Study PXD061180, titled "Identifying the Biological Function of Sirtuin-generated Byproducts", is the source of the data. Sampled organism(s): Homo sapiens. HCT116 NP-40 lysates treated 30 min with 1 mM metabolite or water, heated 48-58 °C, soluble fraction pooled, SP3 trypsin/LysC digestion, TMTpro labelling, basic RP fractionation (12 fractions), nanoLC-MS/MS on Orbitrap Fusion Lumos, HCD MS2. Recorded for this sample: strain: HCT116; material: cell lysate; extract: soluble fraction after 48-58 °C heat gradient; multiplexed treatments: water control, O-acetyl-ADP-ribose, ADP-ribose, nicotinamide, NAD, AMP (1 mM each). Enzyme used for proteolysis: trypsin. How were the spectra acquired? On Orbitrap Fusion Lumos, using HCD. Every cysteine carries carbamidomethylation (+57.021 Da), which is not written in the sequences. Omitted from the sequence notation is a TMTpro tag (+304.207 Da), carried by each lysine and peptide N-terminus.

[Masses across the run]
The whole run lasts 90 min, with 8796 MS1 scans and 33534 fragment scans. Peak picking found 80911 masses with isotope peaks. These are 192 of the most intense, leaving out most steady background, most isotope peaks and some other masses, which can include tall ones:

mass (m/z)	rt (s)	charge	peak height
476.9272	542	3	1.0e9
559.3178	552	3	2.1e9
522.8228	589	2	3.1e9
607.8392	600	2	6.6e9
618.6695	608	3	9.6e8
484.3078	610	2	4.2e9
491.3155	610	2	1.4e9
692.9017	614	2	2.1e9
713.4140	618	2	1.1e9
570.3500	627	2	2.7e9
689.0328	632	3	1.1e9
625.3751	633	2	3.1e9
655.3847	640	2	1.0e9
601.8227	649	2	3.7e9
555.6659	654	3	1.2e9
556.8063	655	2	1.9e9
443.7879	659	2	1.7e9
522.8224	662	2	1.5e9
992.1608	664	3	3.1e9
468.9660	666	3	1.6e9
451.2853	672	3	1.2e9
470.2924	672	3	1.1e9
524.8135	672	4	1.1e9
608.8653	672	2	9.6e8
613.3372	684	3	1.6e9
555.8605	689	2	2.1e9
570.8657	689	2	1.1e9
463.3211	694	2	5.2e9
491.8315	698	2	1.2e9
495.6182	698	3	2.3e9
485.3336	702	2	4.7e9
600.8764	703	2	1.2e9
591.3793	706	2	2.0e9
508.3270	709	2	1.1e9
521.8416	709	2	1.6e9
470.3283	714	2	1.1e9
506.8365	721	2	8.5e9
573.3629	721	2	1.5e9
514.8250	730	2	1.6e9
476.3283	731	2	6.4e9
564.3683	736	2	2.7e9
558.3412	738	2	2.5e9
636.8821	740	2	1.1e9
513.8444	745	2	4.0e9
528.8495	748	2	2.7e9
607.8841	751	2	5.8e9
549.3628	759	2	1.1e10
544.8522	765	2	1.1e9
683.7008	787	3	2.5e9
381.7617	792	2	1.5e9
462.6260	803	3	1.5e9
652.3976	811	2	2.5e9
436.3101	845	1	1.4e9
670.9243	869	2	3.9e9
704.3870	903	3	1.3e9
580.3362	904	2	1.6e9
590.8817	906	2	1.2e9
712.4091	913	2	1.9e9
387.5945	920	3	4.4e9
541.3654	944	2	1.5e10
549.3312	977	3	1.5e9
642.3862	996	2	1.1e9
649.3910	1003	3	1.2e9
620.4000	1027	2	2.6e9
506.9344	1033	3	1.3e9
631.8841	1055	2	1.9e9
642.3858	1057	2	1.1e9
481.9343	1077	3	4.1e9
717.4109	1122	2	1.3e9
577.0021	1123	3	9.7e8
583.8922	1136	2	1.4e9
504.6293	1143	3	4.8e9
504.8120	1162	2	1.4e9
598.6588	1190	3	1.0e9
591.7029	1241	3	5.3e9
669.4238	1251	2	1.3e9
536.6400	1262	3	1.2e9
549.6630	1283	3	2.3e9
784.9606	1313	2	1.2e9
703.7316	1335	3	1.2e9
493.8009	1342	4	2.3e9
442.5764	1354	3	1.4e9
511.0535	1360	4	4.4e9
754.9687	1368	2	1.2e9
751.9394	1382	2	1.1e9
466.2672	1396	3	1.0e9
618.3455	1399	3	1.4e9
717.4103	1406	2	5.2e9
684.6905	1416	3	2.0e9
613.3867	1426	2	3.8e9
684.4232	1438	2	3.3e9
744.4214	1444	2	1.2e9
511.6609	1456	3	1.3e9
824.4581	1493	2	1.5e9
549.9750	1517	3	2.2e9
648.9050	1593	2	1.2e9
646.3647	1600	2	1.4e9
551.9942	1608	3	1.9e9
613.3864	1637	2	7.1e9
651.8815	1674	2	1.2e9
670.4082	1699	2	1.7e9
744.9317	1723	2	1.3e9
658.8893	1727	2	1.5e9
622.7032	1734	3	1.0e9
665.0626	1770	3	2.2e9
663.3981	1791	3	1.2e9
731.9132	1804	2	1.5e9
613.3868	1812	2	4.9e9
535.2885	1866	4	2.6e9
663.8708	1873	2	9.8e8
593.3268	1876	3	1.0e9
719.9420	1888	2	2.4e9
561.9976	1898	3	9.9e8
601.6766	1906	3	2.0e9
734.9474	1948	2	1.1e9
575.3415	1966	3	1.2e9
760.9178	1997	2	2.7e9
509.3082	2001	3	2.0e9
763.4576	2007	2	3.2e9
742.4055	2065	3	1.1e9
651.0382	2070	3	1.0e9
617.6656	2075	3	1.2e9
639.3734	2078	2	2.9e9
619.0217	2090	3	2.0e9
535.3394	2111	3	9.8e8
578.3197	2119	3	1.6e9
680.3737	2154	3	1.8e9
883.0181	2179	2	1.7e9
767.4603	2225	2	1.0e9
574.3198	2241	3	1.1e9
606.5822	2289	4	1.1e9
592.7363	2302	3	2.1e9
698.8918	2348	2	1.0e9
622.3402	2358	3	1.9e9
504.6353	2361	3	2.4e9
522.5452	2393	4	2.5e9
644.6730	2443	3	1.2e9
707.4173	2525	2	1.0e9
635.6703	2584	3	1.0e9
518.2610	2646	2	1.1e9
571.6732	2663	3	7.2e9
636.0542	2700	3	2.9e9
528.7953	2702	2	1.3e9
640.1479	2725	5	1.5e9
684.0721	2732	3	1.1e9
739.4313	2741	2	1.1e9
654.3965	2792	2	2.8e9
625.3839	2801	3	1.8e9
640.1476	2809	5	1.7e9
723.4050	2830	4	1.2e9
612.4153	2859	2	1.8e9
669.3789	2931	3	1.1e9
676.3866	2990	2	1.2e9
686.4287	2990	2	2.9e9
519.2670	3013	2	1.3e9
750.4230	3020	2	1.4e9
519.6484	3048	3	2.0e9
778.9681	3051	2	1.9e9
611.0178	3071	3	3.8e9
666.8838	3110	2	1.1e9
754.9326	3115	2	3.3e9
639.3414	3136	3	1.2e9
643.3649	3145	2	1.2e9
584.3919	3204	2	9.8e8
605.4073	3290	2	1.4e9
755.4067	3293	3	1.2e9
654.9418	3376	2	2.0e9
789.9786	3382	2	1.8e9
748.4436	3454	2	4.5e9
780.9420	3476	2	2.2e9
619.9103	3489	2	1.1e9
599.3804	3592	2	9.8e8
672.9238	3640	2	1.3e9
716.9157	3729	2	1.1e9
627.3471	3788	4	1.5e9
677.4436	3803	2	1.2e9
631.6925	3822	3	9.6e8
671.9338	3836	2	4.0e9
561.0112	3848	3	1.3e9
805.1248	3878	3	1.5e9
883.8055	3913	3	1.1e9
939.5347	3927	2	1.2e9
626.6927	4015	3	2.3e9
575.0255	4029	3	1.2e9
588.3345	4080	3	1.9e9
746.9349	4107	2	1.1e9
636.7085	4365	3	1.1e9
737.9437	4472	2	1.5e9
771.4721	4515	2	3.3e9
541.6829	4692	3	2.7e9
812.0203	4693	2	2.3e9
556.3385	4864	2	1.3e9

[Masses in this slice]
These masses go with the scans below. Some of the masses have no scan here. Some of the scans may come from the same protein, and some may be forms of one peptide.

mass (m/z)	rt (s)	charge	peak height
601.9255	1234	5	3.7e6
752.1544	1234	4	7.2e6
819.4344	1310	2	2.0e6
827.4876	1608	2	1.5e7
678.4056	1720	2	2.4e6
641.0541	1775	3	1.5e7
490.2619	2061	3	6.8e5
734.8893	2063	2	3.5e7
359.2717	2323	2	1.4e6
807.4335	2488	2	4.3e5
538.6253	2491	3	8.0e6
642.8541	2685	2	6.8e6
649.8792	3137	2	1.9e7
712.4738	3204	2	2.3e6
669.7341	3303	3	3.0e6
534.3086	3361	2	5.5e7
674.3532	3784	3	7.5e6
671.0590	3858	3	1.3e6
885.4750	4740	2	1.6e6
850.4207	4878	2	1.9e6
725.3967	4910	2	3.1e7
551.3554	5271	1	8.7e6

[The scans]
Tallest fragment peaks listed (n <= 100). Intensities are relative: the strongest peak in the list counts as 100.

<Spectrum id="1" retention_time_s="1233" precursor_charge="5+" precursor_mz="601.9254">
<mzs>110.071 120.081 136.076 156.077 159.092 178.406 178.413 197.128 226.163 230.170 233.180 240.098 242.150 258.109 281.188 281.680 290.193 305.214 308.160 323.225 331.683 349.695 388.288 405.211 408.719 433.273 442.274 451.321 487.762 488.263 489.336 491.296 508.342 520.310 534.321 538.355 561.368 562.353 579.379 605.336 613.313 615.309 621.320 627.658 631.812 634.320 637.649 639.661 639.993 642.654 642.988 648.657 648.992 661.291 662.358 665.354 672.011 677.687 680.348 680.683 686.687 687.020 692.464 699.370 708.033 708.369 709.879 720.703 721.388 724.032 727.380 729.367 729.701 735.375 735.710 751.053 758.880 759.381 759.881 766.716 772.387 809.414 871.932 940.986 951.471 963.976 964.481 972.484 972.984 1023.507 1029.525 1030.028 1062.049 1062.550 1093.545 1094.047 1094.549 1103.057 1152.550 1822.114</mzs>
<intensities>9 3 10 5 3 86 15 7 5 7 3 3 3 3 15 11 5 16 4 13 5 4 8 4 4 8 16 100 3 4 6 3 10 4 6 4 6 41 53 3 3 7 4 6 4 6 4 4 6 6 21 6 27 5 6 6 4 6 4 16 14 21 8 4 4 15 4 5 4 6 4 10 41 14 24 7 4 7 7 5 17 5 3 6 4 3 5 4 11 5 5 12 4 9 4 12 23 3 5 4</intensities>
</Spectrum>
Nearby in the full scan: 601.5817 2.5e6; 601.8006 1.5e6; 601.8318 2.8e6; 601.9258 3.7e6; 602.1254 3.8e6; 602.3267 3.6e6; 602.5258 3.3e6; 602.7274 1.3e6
Labelled peaks: 110.071 = Imm-H, 226.163 = y1++, 281.680 = y2-NH3++, 290.193 = y2++, 305.214 = intact tag, 433.273 = b1, 451.321 = y1, 534.321 = b2, 561.368 = y2-H2O, 562.353 = y2-NH3, 579.379 = y2, 648.657 = b14+++, 692.464 = y3, 729.367 = b16+++, 758.880 = b10++, 759.381 = b10++ 13C, 759.881 = b10++ 13C2, 809.414 = b4, 963.976 = b14-NH3++, 964.481 = b14-NH3++ 13C, 972.484 = b14++, 1023.507 = b6, 1093.545 = b16++, 1152.550 = b7
Top hit: QTM[Oxidation]QVDEHARPQTTLEQLQK
Certainty: 99%

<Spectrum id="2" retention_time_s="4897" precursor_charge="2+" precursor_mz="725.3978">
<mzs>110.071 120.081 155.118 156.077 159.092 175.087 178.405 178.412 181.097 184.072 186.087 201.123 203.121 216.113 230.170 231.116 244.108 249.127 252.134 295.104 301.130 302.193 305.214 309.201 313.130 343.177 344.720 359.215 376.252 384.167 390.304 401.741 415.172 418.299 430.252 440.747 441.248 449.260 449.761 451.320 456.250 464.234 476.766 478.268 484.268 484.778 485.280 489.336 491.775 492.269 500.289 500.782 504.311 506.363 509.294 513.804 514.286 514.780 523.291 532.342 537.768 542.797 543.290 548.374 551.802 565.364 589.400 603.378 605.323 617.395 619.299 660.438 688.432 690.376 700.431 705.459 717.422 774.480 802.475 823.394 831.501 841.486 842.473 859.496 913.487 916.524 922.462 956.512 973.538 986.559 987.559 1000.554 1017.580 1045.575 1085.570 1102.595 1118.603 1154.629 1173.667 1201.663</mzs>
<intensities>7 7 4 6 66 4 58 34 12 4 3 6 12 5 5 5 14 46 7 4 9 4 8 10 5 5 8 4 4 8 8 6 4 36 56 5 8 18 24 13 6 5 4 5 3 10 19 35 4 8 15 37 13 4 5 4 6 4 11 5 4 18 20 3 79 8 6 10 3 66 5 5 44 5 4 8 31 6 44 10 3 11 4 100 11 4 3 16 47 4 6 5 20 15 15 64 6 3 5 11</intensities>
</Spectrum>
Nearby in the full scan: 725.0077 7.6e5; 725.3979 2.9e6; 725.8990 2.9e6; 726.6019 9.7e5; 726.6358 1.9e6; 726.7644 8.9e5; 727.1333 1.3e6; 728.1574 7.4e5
Labelled peaks: 159.092 = Imm-W, 231.116 = y2-H2O, 249.127 = y2, 301.130 = internal-GWG, 305.214 = intact tag, 343.177 = internal-WGV, 390.304 = a1, 415.172 = internal-NGWG, 418.299 = b1, 489.336 = b2, 589.400 = a3, 617.395 = b3, 660.438 = a4, 688.432 = b4, 774.480 = a5, 802.475 = b5, 831.501 = a6, 841.486 = b6-H2O, 842.473 = b6-NH3, 859.496 = b6, 1017.580 = a7, 1045.575 = b7, 1085.570 = b8-NH3, 1102.595 = b8, 1173.667 = a9, 1201.663 = b9
Top hit: LAQANGWGVMV
Certainty: 99%

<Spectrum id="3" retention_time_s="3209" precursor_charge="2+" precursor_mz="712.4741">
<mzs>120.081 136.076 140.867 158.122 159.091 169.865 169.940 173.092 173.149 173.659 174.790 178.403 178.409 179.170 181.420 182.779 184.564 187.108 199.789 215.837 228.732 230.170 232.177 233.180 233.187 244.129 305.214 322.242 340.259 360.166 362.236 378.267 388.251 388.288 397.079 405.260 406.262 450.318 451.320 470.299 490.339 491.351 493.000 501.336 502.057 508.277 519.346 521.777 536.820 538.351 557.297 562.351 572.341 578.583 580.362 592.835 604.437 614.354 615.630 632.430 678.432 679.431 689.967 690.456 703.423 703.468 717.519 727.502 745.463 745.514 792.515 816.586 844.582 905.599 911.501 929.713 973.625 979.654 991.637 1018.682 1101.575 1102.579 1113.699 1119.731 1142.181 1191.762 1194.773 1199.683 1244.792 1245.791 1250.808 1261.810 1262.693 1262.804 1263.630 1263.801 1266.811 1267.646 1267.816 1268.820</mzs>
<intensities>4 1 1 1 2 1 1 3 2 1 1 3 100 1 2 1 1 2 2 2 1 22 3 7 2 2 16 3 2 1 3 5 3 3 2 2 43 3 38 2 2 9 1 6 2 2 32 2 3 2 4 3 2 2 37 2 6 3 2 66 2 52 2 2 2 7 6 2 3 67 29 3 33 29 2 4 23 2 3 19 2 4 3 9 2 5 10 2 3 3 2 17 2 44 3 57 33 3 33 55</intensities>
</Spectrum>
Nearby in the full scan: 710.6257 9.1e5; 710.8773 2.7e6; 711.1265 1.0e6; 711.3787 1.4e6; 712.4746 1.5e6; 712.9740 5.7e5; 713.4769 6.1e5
Labelled peaks: 305.214 = intact tag, 340.259 = internal-III, 378.267 = a1, 388.251 = y4-NH3++, 406.262 = b1, 451.320 = y1, 491.351 = a2, 501.336 = b2-H2O, 519.346 = b2, 604.437 = a3, 632.430 = b3, 679.431 = y3, 703.468 = parent-H2O++, 717.519 = a4, 727.502 = b4-H2O, 745.514 = b4, 792.515 = y4, 905.599 = y5, 973.625 = b6, 1018.682 = y6
Top hit: TIIILDK
Certainty: 70%

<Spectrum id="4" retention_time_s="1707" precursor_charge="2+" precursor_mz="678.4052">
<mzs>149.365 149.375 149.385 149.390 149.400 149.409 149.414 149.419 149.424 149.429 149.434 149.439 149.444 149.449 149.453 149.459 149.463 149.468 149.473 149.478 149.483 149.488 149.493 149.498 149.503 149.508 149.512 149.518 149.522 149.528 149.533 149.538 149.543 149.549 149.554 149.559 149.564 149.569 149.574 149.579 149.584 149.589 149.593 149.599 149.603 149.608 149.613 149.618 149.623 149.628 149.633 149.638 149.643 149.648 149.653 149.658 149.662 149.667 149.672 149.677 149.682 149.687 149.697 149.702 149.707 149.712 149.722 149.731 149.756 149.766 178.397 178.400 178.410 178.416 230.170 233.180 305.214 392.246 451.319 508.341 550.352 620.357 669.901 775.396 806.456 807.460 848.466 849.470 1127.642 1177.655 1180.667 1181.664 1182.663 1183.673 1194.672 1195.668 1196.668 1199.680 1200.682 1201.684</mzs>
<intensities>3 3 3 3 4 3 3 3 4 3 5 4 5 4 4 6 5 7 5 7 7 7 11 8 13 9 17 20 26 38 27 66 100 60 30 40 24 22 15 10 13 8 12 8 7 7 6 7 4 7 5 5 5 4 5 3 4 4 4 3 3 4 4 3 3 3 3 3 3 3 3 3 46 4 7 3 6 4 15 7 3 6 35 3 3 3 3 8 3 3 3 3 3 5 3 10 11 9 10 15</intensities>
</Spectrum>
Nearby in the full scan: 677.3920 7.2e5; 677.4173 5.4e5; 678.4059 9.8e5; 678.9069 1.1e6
Labelled peaks: none
Top hit: not identified

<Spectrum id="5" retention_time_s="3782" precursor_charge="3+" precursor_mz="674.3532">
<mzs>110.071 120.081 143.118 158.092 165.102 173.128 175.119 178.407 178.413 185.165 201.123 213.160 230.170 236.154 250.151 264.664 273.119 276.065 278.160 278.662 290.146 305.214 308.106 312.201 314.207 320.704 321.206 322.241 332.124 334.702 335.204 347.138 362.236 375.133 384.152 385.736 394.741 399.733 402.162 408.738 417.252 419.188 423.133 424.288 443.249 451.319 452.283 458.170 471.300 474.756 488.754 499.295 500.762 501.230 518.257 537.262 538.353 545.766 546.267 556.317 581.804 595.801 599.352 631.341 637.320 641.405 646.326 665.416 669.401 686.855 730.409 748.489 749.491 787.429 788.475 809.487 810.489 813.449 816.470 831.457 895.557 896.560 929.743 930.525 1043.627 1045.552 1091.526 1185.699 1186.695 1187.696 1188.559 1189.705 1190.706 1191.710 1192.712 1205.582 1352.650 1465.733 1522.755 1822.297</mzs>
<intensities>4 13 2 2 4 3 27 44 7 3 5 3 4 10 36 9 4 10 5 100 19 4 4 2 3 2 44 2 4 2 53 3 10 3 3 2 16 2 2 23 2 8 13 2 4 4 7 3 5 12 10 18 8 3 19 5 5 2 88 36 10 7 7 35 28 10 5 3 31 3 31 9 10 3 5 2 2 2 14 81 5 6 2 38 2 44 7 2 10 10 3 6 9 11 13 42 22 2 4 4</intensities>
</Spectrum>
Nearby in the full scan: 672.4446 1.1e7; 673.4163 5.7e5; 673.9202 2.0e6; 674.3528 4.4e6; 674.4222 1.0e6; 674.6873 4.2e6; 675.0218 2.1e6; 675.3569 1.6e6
Labelled peaks: 110.071 = Imm-H, 120.081 = Imm-F, 158.092 = y1-NH3, 173.128 = internal-VT-CO, 175.119 = y1, 185.165 = internal-VI-CO, 201.123 = internal-VT, 213.160 = internal-VI, 250.151 = b2++, 273.119 = y2-NH3, 276.065 = internal-CD, 278.662 = b3++, 290.146 = y2, 305.214 = intact tag, 308.106 = internal-FC, 314.207 = internal-TVI, 335.204 = b4++, 362.236 = b1, 375.133 = internal-CDV, 399.733 = b5-H2O++, 402.162 = y3-NH3, 408.738 = b5++, 419.188 = y3, 423.133 = internal-FCD, 471.300 = a2, 488.754 = b6++, 499.295 = b2, 501.230 = y4-NH3, 518.257 = y4, 537.262 = b7-H2O++, 546.267 = b7++, 556.317 = b3, 595.801 = b8++, 631.341 = y5, 637.320 = b9-H2O++, 641.405 = a4, 646.326 = b9++, 669.401 = b4, 686.855 = b10-H2O++, 730.409 = y6, 788.475 = a5, 813.449 = y7-H2O, 816.470 = b5, 831.457 = y7, 930.525 = y8, 1045.552 = y9, 1091.526 = b7, 1188.559 = y10-NH3, 1205.582 = y10, 1352.650 = y11, 1465.733 = y12, 1522.755 = y13
Top hit: GHGLFCDVTVIVEDR
Certainty: 99%

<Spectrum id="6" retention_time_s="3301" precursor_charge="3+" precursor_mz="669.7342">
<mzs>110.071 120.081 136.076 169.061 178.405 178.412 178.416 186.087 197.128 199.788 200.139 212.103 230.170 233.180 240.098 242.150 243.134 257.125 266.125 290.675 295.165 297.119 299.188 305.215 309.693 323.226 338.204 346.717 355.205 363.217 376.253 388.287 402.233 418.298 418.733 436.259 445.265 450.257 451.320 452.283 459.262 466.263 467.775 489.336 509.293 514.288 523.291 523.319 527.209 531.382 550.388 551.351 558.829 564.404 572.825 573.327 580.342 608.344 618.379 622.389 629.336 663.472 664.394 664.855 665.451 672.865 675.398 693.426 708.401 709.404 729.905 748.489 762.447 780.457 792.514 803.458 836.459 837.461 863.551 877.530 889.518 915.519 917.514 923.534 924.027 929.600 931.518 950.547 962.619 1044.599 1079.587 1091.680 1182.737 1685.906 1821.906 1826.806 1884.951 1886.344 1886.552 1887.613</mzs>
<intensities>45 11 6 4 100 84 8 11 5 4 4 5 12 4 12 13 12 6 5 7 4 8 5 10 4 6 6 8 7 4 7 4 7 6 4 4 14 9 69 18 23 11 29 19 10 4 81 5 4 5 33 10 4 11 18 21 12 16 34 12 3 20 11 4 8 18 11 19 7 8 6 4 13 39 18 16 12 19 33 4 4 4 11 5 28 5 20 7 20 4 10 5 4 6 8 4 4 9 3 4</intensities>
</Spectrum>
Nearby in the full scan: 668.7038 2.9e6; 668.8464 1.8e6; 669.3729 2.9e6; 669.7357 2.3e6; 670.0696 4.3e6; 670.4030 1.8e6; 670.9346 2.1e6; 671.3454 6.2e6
Labelled peaks: 110.071 = Imm-H, 120.081 = Imm-F, 242.150 = internal-VAA, 305.215 = intact tag, 450.257 = b6-H2O++, 451.320 = y1, 452.283 = b1, 459.262 = b6++, 514.288 = b7-H2O++, 523.291 = b7++, 550.388 = y2, 551.351 = b2, 572.825 = b8++, 573.327 = b8++ 13C, 608.344 = b9++, 622.389 = b3, 663.472 = y3, 672.865 = b10++, 693.426 = b4, 762.447 = b5-H2O, 780.457 = b5, 792.514 = y4, 863.551 = y5, 889.518 = a6, 917.514 = b6, 962.619 = y6
Top hit: FVAASHQVAELVK
Certainty: 99%

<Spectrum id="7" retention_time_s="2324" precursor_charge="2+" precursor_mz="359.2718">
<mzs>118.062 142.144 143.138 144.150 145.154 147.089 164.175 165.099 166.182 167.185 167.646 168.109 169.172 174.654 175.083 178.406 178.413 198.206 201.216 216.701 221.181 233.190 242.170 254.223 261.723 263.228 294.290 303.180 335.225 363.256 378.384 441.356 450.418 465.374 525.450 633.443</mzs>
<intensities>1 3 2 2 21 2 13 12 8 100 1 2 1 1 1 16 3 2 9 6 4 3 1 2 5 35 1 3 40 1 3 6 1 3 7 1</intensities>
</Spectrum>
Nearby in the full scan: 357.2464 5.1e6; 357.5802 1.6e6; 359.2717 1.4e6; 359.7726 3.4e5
Labelled peaks: none
Top hit: no reliable match

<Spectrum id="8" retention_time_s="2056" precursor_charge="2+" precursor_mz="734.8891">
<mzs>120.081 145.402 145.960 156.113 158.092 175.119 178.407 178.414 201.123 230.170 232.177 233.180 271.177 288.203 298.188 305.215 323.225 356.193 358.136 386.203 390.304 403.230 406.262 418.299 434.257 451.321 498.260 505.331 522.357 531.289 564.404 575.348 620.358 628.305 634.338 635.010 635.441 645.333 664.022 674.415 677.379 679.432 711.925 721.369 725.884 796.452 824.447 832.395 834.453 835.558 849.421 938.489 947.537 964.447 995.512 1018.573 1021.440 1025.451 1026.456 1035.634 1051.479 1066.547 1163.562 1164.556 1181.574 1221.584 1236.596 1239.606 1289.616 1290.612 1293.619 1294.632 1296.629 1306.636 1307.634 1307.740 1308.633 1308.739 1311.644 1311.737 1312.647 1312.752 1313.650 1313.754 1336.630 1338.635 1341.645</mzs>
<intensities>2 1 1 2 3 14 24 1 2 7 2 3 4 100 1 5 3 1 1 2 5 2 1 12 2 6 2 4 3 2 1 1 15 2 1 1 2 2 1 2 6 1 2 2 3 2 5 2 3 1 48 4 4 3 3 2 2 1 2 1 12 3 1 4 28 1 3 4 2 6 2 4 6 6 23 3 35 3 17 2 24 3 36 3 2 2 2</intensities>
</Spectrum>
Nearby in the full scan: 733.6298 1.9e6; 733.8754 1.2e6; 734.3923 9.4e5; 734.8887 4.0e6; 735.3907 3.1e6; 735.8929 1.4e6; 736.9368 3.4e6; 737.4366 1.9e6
Labelled peaks: 120.081 = Imm-F, 158.092 = y1-NH3, 175.119 = y1, 271.177 = y2-NH3, 288.203 = y2, 305.215 = intact tag, 358.136 = internal-NGAD, 386.203 = y3-NH3, 390.304 = a1, 403.230 = y3, 418.299 = b1, 505.331 = b2, 531.289 = y5, 620.358 = b3, 628.305 = y6-NH3, 645.333 = y6, 677.379 = b4, 725.884 = parent-H2O++, 796.452 = a5, 824.447 = b5, 832.395 = y8-NH3, 849.421 = y8, 938.489 = b6, 964.447 = y9, 995.512 = b7, 1051.479 = y10, 1066.547 = b8, 1163.562 = b9-H2O, 1164.556 = b9-NH3, 1181.574 = b9
Top hit: LSDGFNGADLR
Certainty: 99%
Probably mixed in: EAESLIAK, 2+, precursor 734.95. Ions: 451.321 = y1, 522.357 = y2, 634.338 = b3, 635.441 = y3, 721.369 = b4, 834.453 = b5, 835.558 = y5, 947.537 = b6, 1018.573 = b7, 1035.634 = y7

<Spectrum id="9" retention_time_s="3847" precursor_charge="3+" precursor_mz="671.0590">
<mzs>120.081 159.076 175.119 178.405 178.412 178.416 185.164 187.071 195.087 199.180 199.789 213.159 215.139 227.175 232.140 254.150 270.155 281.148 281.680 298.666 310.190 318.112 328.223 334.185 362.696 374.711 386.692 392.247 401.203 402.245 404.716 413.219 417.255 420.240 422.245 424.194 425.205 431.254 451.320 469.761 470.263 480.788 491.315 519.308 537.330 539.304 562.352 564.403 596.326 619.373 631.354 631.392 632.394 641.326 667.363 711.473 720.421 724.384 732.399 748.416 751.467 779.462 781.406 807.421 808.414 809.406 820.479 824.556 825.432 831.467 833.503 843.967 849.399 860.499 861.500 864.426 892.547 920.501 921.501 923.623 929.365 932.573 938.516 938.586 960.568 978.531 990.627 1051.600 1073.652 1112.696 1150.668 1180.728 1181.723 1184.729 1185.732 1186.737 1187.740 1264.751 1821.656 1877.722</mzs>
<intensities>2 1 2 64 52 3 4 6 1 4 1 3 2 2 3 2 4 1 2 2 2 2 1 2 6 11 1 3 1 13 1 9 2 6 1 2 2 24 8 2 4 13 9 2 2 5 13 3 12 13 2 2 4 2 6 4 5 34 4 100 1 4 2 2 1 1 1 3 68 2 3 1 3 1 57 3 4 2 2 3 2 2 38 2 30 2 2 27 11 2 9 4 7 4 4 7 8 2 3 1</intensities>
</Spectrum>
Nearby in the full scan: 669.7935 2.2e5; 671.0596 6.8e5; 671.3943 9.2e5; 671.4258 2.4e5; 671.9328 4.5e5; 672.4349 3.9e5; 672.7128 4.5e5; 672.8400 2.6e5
Labelled peaks: 159.076 = internal-TG, 175.119 = y1, 185.164 = internal-IV-CO, 187.071 = internal-GE, 195.087 = internal-GH, 199.180 = internal-LI-CO, 213.159 = internal-IV, 215.139 = internal-IT, 227.175 = internal-LI, 232.140 = y2, 270.155 = y5++, 298.666 = y6++, 328.223 = internal-LIT, 334.185 = y7++, 362.696 = y8++, 392.247 = b1, 402.245 = y4, 413.219 = y9++, 469.761 = y10++, 491.315 = b2, 539.304 = y5, 562.352 = b3, 596.326 = y6, 619.373 = b4, 667.363 = y7, 720.421 = a5, 724.384 = y8, 748.416 = b5, 807.421 = y9-H2O, 825.432 = y9, 833.503 = a6, 861.500 = b6, 920.501 = y10-H2O, 921.501 = y10-H2O 13C, 932.573 = a7, 938.516 = y10, 960.568 = b7, 1051.600 = y11, 1073.652 = b8, 1150.668 = y12, 1186.737 = b9, 1187.740 = b9 13C
Top hit: SVAGEIVLITGAGHGIGR
Certainty: 99%

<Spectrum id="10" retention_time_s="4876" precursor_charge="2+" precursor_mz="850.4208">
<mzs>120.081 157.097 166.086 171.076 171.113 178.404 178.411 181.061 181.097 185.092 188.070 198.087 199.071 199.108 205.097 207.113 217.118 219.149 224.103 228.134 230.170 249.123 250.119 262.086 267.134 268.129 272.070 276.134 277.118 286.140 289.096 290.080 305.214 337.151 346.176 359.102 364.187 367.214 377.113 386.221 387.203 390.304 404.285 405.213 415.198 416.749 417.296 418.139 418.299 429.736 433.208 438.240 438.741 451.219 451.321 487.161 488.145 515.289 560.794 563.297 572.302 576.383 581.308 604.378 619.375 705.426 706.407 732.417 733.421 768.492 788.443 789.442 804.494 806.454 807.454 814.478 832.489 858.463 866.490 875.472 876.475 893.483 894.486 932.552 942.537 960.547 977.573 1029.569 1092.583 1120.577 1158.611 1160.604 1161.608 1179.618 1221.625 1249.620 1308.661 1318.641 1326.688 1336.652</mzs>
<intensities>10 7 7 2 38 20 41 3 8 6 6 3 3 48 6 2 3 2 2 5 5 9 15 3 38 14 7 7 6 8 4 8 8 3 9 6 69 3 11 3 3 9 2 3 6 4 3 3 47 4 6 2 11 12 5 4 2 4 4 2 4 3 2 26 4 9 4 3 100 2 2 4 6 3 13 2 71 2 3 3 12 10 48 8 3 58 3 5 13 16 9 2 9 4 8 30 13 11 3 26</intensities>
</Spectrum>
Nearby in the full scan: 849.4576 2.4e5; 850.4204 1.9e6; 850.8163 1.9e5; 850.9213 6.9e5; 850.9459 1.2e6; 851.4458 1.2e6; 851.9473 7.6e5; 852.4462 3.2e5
Labelled peaks: 120.081 = Imm-F, 157.097 = internal-SP-CO, 166.086 = y1, 171.113 = internal-PT-CO, 181.097 = internal-PT-H2O, 185.092 = internal-SP, 199.108 = internal-PT, 228.134 = internal-VQ, 249.123 = y2-H2O, 262.086 = internal-CE-CO, 267.134 = y2, 268.129 = internal-SPT-H2O, 272.070 = internal-CE-H2O, 286.140 = internal-SPT, 289.096 = internal-QC, 290.080 = internal-CE, 305.214 = intact tag, 346.176 = y3-H2O, 359.102 = internal-CES-H2O, 364.187 = y3, 377.113 = internal-CES, 390.304 = a1, 415.198 = internal-WEV, 418.139 = internal-QCE, 418.299 = b1, 433.208 = y4-H2O, 451.219 = y4, 576.383 = a2, 604.378 = b2, 705.426 = a3, 733.421 = b3, 804.494 = a4, 814.478 = b4-H2O, 832.489 = b4, 932.552 = a5, 942.537 = b5-H2O, 960.547 = b5, 1092.583 = a6, 1120.577 = b6, 1221.625 = a7, 1249.620 = b7, 1308.661 = a8, 1318.641 = b8-H2O, 1336.652 = b8
Top hit: LWEVQCESPTF
Certainty: 99%

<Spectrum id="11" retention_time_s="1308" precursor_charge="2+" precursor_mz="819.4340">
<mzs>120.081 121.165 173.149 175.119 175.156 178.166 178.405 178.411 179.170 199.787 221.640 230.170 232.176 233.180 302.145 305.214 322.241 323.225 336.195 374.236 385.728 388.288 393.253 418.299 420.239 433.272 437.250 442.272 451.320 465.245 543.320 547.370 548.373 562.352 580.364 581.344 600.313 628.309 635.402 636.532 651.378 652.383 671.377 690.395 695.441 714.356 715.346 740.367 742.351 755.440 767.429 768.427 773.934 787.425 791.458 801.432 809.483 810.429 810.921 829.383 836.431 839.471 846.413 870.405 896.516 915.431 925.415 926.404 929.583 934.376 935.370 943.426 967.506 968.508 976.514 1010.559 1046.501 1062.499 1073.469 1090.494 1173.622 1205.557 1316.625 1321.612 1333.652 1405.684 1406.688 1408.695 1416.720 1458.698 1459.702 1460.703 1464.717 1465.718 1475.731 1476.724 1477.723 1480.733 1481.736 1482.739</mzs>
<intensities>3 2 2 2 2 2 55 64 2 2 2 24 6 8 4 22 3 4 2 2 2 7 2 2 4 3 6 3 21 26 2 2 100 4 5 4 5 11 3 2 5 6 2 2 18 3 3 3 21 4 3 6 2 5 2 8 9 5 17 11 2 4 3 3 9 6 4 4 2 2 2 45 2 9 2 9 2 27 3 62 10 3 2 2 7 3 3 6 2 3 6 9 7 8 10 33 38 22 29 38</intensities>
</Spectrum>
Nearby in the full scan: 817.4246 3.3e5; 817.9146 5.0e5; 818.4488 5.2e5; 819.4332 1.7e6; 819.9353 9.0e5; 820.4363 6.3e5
Labelled peaks: 120.081 = Imm-F, 305.214 = intact tag, 437.250 = a1, 451.320 = y1, 465.245 = b1, 548.373 = y2, 600.313 = a2, 628.309 = b2, 695.441 = y3, 714.356 = a3, 742.351 = b3, 809.483 = y4, 810.429 = parent-H2O++, 810.921 = parent-NH3++, 829.383 = b4, 896.516 = y5, 915.431 = a5, 925.415 = b5-H2O, 926.404 = b5-NH3, 943.426 = b5, 1010.559 = y6, 1062.499 = a6, 1073.469 = b6-NH3, 1090.494 = b6, 1173.622 = y7
Top hit: CYNSNFPK
Certainty: 99%

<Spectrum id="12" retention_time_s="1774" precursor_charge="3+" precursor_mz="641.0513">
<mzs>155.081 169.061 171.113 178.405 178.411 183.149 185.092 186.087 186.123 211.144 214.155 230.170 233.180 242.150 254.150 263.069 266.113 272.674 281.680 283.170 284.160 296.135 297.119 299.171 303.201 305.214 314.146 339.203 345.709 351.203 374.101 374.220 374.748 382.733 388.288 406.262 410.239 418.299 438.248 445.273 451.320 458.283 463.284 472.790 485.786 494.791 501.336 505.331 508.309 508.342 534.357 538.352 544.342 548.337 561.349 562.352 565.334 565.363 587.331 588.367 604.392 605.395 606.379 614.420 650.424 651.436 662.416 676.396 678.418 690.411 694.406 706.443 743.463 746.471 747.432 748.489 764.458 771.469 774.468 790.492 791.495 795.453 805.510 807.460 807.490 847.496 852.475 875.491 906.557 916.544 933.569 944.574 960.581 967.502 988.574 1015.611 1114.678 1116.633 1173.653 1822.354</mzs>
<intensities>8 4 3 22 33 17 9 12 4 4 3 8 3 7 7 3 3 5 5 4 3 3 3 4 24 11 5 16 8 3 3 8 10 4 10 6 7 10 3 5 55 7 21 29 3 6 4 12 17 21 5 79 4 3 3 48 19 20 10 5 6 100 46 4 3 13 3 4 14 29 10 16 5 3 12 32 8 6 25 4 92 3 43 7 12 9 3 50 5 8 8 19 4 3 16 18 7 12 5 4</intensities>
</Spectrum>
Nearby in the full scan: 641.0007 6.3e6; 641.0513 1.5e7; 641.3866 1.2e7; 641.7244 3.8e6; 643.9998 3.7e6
Labelled peaks: 299.171 = internal-GQL, 305.214 = intact tag, 314.146 = internal-QGQ, 374.748 = y4++, 445.273 = b2-H2O, 451.320 = y1, 458.283 = y6-H2O++, 463.284 = b2, 534.357 = a3, 538.352 = y2, 544.342 = b3-H2O, 562.352 = b3, 651.436 = y3, 662.416 = a4, 690.411 = b4, 747.432 = b5, 748.489 = y4, 805.510 = y5, 847.496 = a6, 875.491 = b6, 916.544 = y6-NH3, 933.569 = y6, 960.581 = a7, 988.574 = b7, 1116.633 = b8, 1173.653 = b9
Top hit: GTVQGQLQGPISK
Certainty: 99%

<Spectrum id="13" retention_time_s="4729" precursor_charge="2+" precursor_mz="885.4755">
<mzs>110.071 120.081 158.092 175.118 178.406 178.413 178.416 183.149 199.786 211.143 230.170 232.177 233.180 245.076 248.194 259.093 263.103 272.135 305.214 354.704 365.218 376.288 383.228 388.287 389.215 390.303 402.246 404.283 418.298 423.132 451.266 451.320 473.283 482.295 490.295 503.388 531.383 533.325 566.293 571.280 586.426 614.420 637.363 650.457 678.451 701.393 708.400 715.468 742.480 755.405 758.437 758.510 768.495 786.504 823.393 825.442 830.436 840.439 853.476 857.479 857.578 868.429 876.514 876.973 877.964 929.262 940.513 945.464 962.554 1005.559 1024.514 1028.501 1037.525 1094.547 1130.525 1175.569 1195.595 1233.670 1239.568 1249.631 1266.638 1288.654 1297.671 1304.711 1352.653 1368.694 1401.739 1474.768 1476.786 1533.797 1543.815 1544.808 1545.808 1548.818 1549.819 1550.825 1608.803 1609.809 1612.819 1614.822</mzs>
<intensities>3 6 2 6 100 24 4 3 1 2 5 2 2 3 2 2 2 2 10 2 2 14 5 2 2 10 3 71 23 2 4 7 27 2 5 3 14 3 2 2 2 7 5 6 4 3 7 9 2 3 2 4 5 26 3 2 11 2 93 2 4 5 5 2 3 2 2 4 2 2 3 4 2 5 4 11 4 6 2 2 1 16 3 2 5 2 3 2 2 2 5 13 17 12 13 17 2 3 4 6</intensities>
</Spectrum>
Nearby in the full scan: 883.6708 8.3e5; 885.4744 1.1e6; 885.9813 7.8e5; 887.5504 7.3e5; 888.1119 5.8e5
Labelled peaks: 120.081 = Imm-F, 158.092 = y1-NH3, 175.118 = y1, 272.135 = y3-NH3, 305.214 = intact tag, 390.303 = a1, 402.246 = y4, 418.298 = b1, 473.283 = y5, 503.388 = a2, 531.383 = b2, 571.280 = y6-NH3, 650.457 = a3, 678.451 = b3, 701.393 = y7, 830.436 = y8, 853.476 = parent-CH4SO++, 876.514 = b5-CH4SO, 940.513 = b5, 945.464 = y9, 1005.559 = b6-CH4SO, 1028.501 = y10-CH4SO, 1175.569 = y11-CH4SO, 1233.670 = b8-CH4SO, 1239.568 = y11, 1288.654 = y12-CH4SO, 1297.671 = b8, 1304.711 = b9-CH4SO, 1352.653 = y12, 1368.694 = b9
Top hit: IIFM[Oxidation]DEIDAIGGR
Certainty: 99%

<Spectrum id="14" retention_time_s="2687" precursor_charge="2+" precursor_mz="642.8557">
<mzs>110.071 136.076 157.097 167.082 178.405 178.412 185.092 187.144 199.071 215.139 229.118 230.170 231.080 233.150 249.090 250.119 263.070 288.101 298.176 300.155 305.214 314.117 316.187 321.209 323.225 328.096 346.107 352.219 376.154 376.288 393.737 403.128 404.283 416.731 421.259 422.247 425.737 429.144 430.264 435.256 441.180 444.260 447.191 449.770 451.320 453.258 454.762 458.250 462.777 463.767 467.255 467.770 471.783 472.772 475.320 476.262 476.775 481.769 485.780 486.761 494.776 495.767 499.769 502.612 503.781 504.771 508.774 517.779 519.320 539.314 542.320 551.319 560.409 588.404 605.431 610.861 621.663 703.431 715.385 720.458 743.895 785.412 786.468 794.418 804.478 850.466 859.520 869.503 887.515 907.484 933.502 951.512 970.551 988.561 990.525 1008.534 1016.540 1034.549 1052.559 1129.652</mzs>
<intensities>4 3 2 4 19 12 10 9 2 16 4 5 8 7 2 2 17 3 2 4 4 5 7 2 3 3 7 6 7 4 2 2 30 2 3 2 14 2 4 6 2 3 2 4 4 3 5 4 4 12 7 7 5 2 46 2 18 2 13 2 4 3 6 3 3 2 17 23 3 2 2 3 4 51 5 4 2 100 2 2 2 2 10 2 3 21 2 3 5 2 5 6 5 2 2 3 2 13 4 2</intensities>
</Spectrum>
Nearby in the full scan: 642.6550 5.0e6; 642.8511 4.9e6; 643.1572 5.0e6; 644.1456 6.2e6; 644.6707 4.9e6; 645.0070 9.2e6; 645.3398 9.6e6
Labelled peaks: 215.139 = y2-H2O, 229.118 = internal-LD, 231.080 = internal-M[Oxidation]T-H2O, 233.150 = y2, 249.090 = internal-M[Oxidation]T, 263.070 = internal-DM[Oxidation], 300.155 = internal-ALD, 305.214 = intact tag, 316.187 = y3-H2O, 376.154 = internal-LDM[Oxidation], 376.288 = a1, 404.283 = b1, 447.191 = internal-ALDM[Oxidation], 475.320 = b2, 560.409 = a3, 588.404 = b3, 703.431 = b4, 786.468 = b5-CH4SO, 850.466 = b5, 887.515 = b6-CH4SO, 933.502 = b6-H2O, 951.512 = b6, 988.561 = b7-CH4SO, 1034.549 = b7-H2O, 1052.559 = b7
Top hit: VALDM[Oxidation]TTLT
Certainty: 99%

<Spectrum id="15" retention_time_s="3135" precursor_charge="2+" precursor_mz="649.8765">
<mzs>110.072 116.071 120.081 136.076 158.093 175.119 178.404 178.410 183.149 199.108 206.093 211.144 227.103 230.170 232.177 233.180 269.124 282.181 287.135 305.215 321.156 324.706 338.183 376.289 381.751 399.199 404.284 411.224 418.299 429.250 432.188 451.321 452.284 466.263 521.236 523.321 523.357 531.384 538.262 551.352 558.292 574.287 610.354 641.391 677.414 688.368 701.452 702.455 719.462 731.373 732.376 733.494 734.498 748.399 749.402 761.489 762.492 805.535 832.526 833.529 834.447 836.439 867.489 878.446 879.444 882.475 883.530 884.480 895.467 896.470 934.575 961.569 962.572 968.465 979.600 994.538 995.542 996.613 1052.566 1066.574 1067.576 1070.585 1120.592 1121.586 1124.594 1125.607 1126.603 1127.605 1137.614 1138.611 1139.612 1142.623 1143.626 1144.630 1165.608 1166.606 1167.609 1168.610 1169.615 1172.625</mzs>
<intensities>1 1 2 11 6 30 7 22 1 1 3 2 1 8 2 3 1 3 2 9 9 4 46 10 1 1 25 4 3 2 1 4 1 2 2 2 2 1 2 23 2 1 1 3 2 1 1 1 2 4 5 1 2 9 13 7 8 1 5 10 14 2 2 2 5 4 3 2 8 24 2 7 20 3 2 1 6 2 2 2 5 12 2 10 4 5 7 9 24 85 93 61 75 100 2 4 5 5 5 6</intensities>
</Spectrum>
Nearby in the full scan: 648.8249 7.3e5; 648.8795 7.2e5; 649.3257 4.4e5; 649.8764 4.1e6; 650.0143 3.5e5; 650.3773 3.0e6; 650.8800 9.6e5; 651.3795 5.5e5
Labelled peaks: 120.081 = Imm-F, 136.076 = Imm-Y, 158.093 = y1-NH3, 175.119 = y1, 282.181 = internal-PLA, 305.215 = intact tag, 321.156 = y2-NH3, 338.183 = y2, 376.289 = a1, 404.284 = b1, 411.224 = internal-PLAE, 429.250 = internal-FPLA, 521.236 = y4-NH3, 523.357 = a2, 538.262 = y4, 551.352 = b2, 574.287 = internal-PLAEY, 731.373 = y6-NH3, 733.494 = a4, 748.399 = y6, 761.489 = b4, 832.526 = b5, 878.446 = y7-NH3, 895.467 = y7, 961.569 = b6
Top hit: VFPLAEYR
Certainty: 99%

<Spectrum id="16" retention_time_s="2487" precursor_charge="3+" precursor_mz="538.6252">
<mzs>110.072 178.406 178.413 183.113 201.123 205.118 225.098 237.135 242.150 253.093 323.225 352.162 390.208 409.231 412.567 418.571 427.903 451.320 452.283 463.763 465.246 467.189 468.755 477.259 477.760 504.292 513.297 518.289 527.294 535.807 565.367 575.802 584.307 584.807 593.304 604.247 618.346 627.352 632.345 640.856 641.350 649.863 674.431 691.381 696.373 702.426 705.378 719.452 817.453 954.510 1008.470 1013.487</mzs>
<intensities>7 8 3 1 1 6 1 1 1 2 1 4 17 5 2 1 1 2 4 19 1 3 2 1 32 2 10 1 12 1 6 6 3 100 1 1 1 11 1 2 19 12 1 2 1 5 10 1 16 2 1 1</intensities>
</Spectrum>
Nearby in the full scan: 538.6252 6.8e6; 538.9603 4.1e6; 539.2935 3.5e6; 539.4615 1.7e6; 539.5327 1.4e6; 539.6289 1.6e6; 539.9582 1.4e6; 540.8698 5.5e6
Labelled peaks: 110.072 = Imm-H, 205.118 = y2, 225.098 = internal-HD-CO, 237.135 = internal-HV, 242.150 = internal-LQ, 253.093 = internal-HD, 352.162 = internal-DHV, 390.208 = y7-H2O++, 409.231 = b4++, 452.283 = b1, 465.246 = internal-HVDL, 467.189 = internal-DHVD, 468.755 = b5-H2O++, 477.760 = b5++, 518.289 = b6-H2O++, 527.294 = b6++, 565.367 = b2, 575.802 = b7-H2O++, 584.807 = b7++, 632.345 = b8-H2O++, 641.350 = b8++, 674.431 = a3, 696.373 = b9-H2O++, 702.426 = b3, 705.378 = b9++, 817.453 = b4, 954.510 = b5
Top hit: FLHDHVDLQVS
Certainty: 99%

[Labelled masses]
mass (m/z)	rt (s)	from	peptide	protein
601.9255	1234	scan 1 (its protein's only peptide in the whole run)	QTM[Oxidation]QVDEHARPQTTLEQLQK	ACAA2 (rests on one peptide)
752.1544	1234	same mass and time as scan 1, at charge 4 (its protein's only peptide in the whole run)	QTM[Oxidation]QVDEHARPQTTLEQLQK	ACAA2 (rests on one peptide)
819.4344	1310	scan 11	CYNSNFPK	EIF4G2
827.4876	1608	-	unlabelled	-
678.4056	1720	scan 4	unlabelled	-
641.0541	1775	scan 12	GTVQGQLQGPISK	ACYP1
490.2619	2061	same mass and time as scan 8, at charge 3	LSDGFNGADLR	PSMC6
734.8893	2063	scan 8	LSDGFNGADLR	PSMC6
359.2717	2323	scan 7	unlabelled	-
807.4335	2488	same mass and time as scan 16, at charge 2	FLHDHVDLQVS	EIF4G2
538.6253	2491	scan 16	FLHDHVDLQVS	EIF4G2
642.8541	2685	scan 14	VALDM[Oxidation]TTLT	PSMC6
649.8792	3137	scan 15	VFPLAEYR	ZBTB33
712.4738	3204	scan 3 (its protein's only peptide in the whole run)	TIIILDK (uncertain)	PPP3R2, if the peptide is right (rests on one peptide)
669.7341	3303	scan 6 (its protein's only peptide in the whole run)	FVAASHQVAELVK	DHX57 (rests on one peptide)
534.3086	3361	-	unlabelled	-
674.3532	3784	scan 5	GHGLFCDVTVIVEDR	ZBTB33
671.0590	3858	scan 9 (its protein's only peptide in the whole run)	SVAGEIVLITGAGHGIGR	HSD17B13 (rests on one peptide)
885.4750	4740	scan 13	IIFM[Oxidation]DEIDAIGGR	PSMC6
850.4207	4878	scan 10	LWEVQCESPTF	THOC3
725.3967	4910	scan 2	LAQANGWGVMV	ENO1
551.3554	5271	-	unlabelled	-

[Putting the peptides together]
- Scans 5 and 15: 2 peptides of Transcriptional regulator Kaiso (ZBTB33, Q86T24). These scans cover residues 27-41 and 530-537 of its 672 residues.
- Scans 8, 13 and 14: 3 peptides of 26S proteasome regulatory subunit 10B (PSMC6, P62333). These scans cover residues 98-106, 229-241 and 334-344 of its 389 residues.
- Scans 11 and 16: 2 peptides of Eukaryotic translation initiation factor 4 gamma 2 (EIF4G2, P78344). These scans cover residues 819-829 and 838-845 of its 907 residues.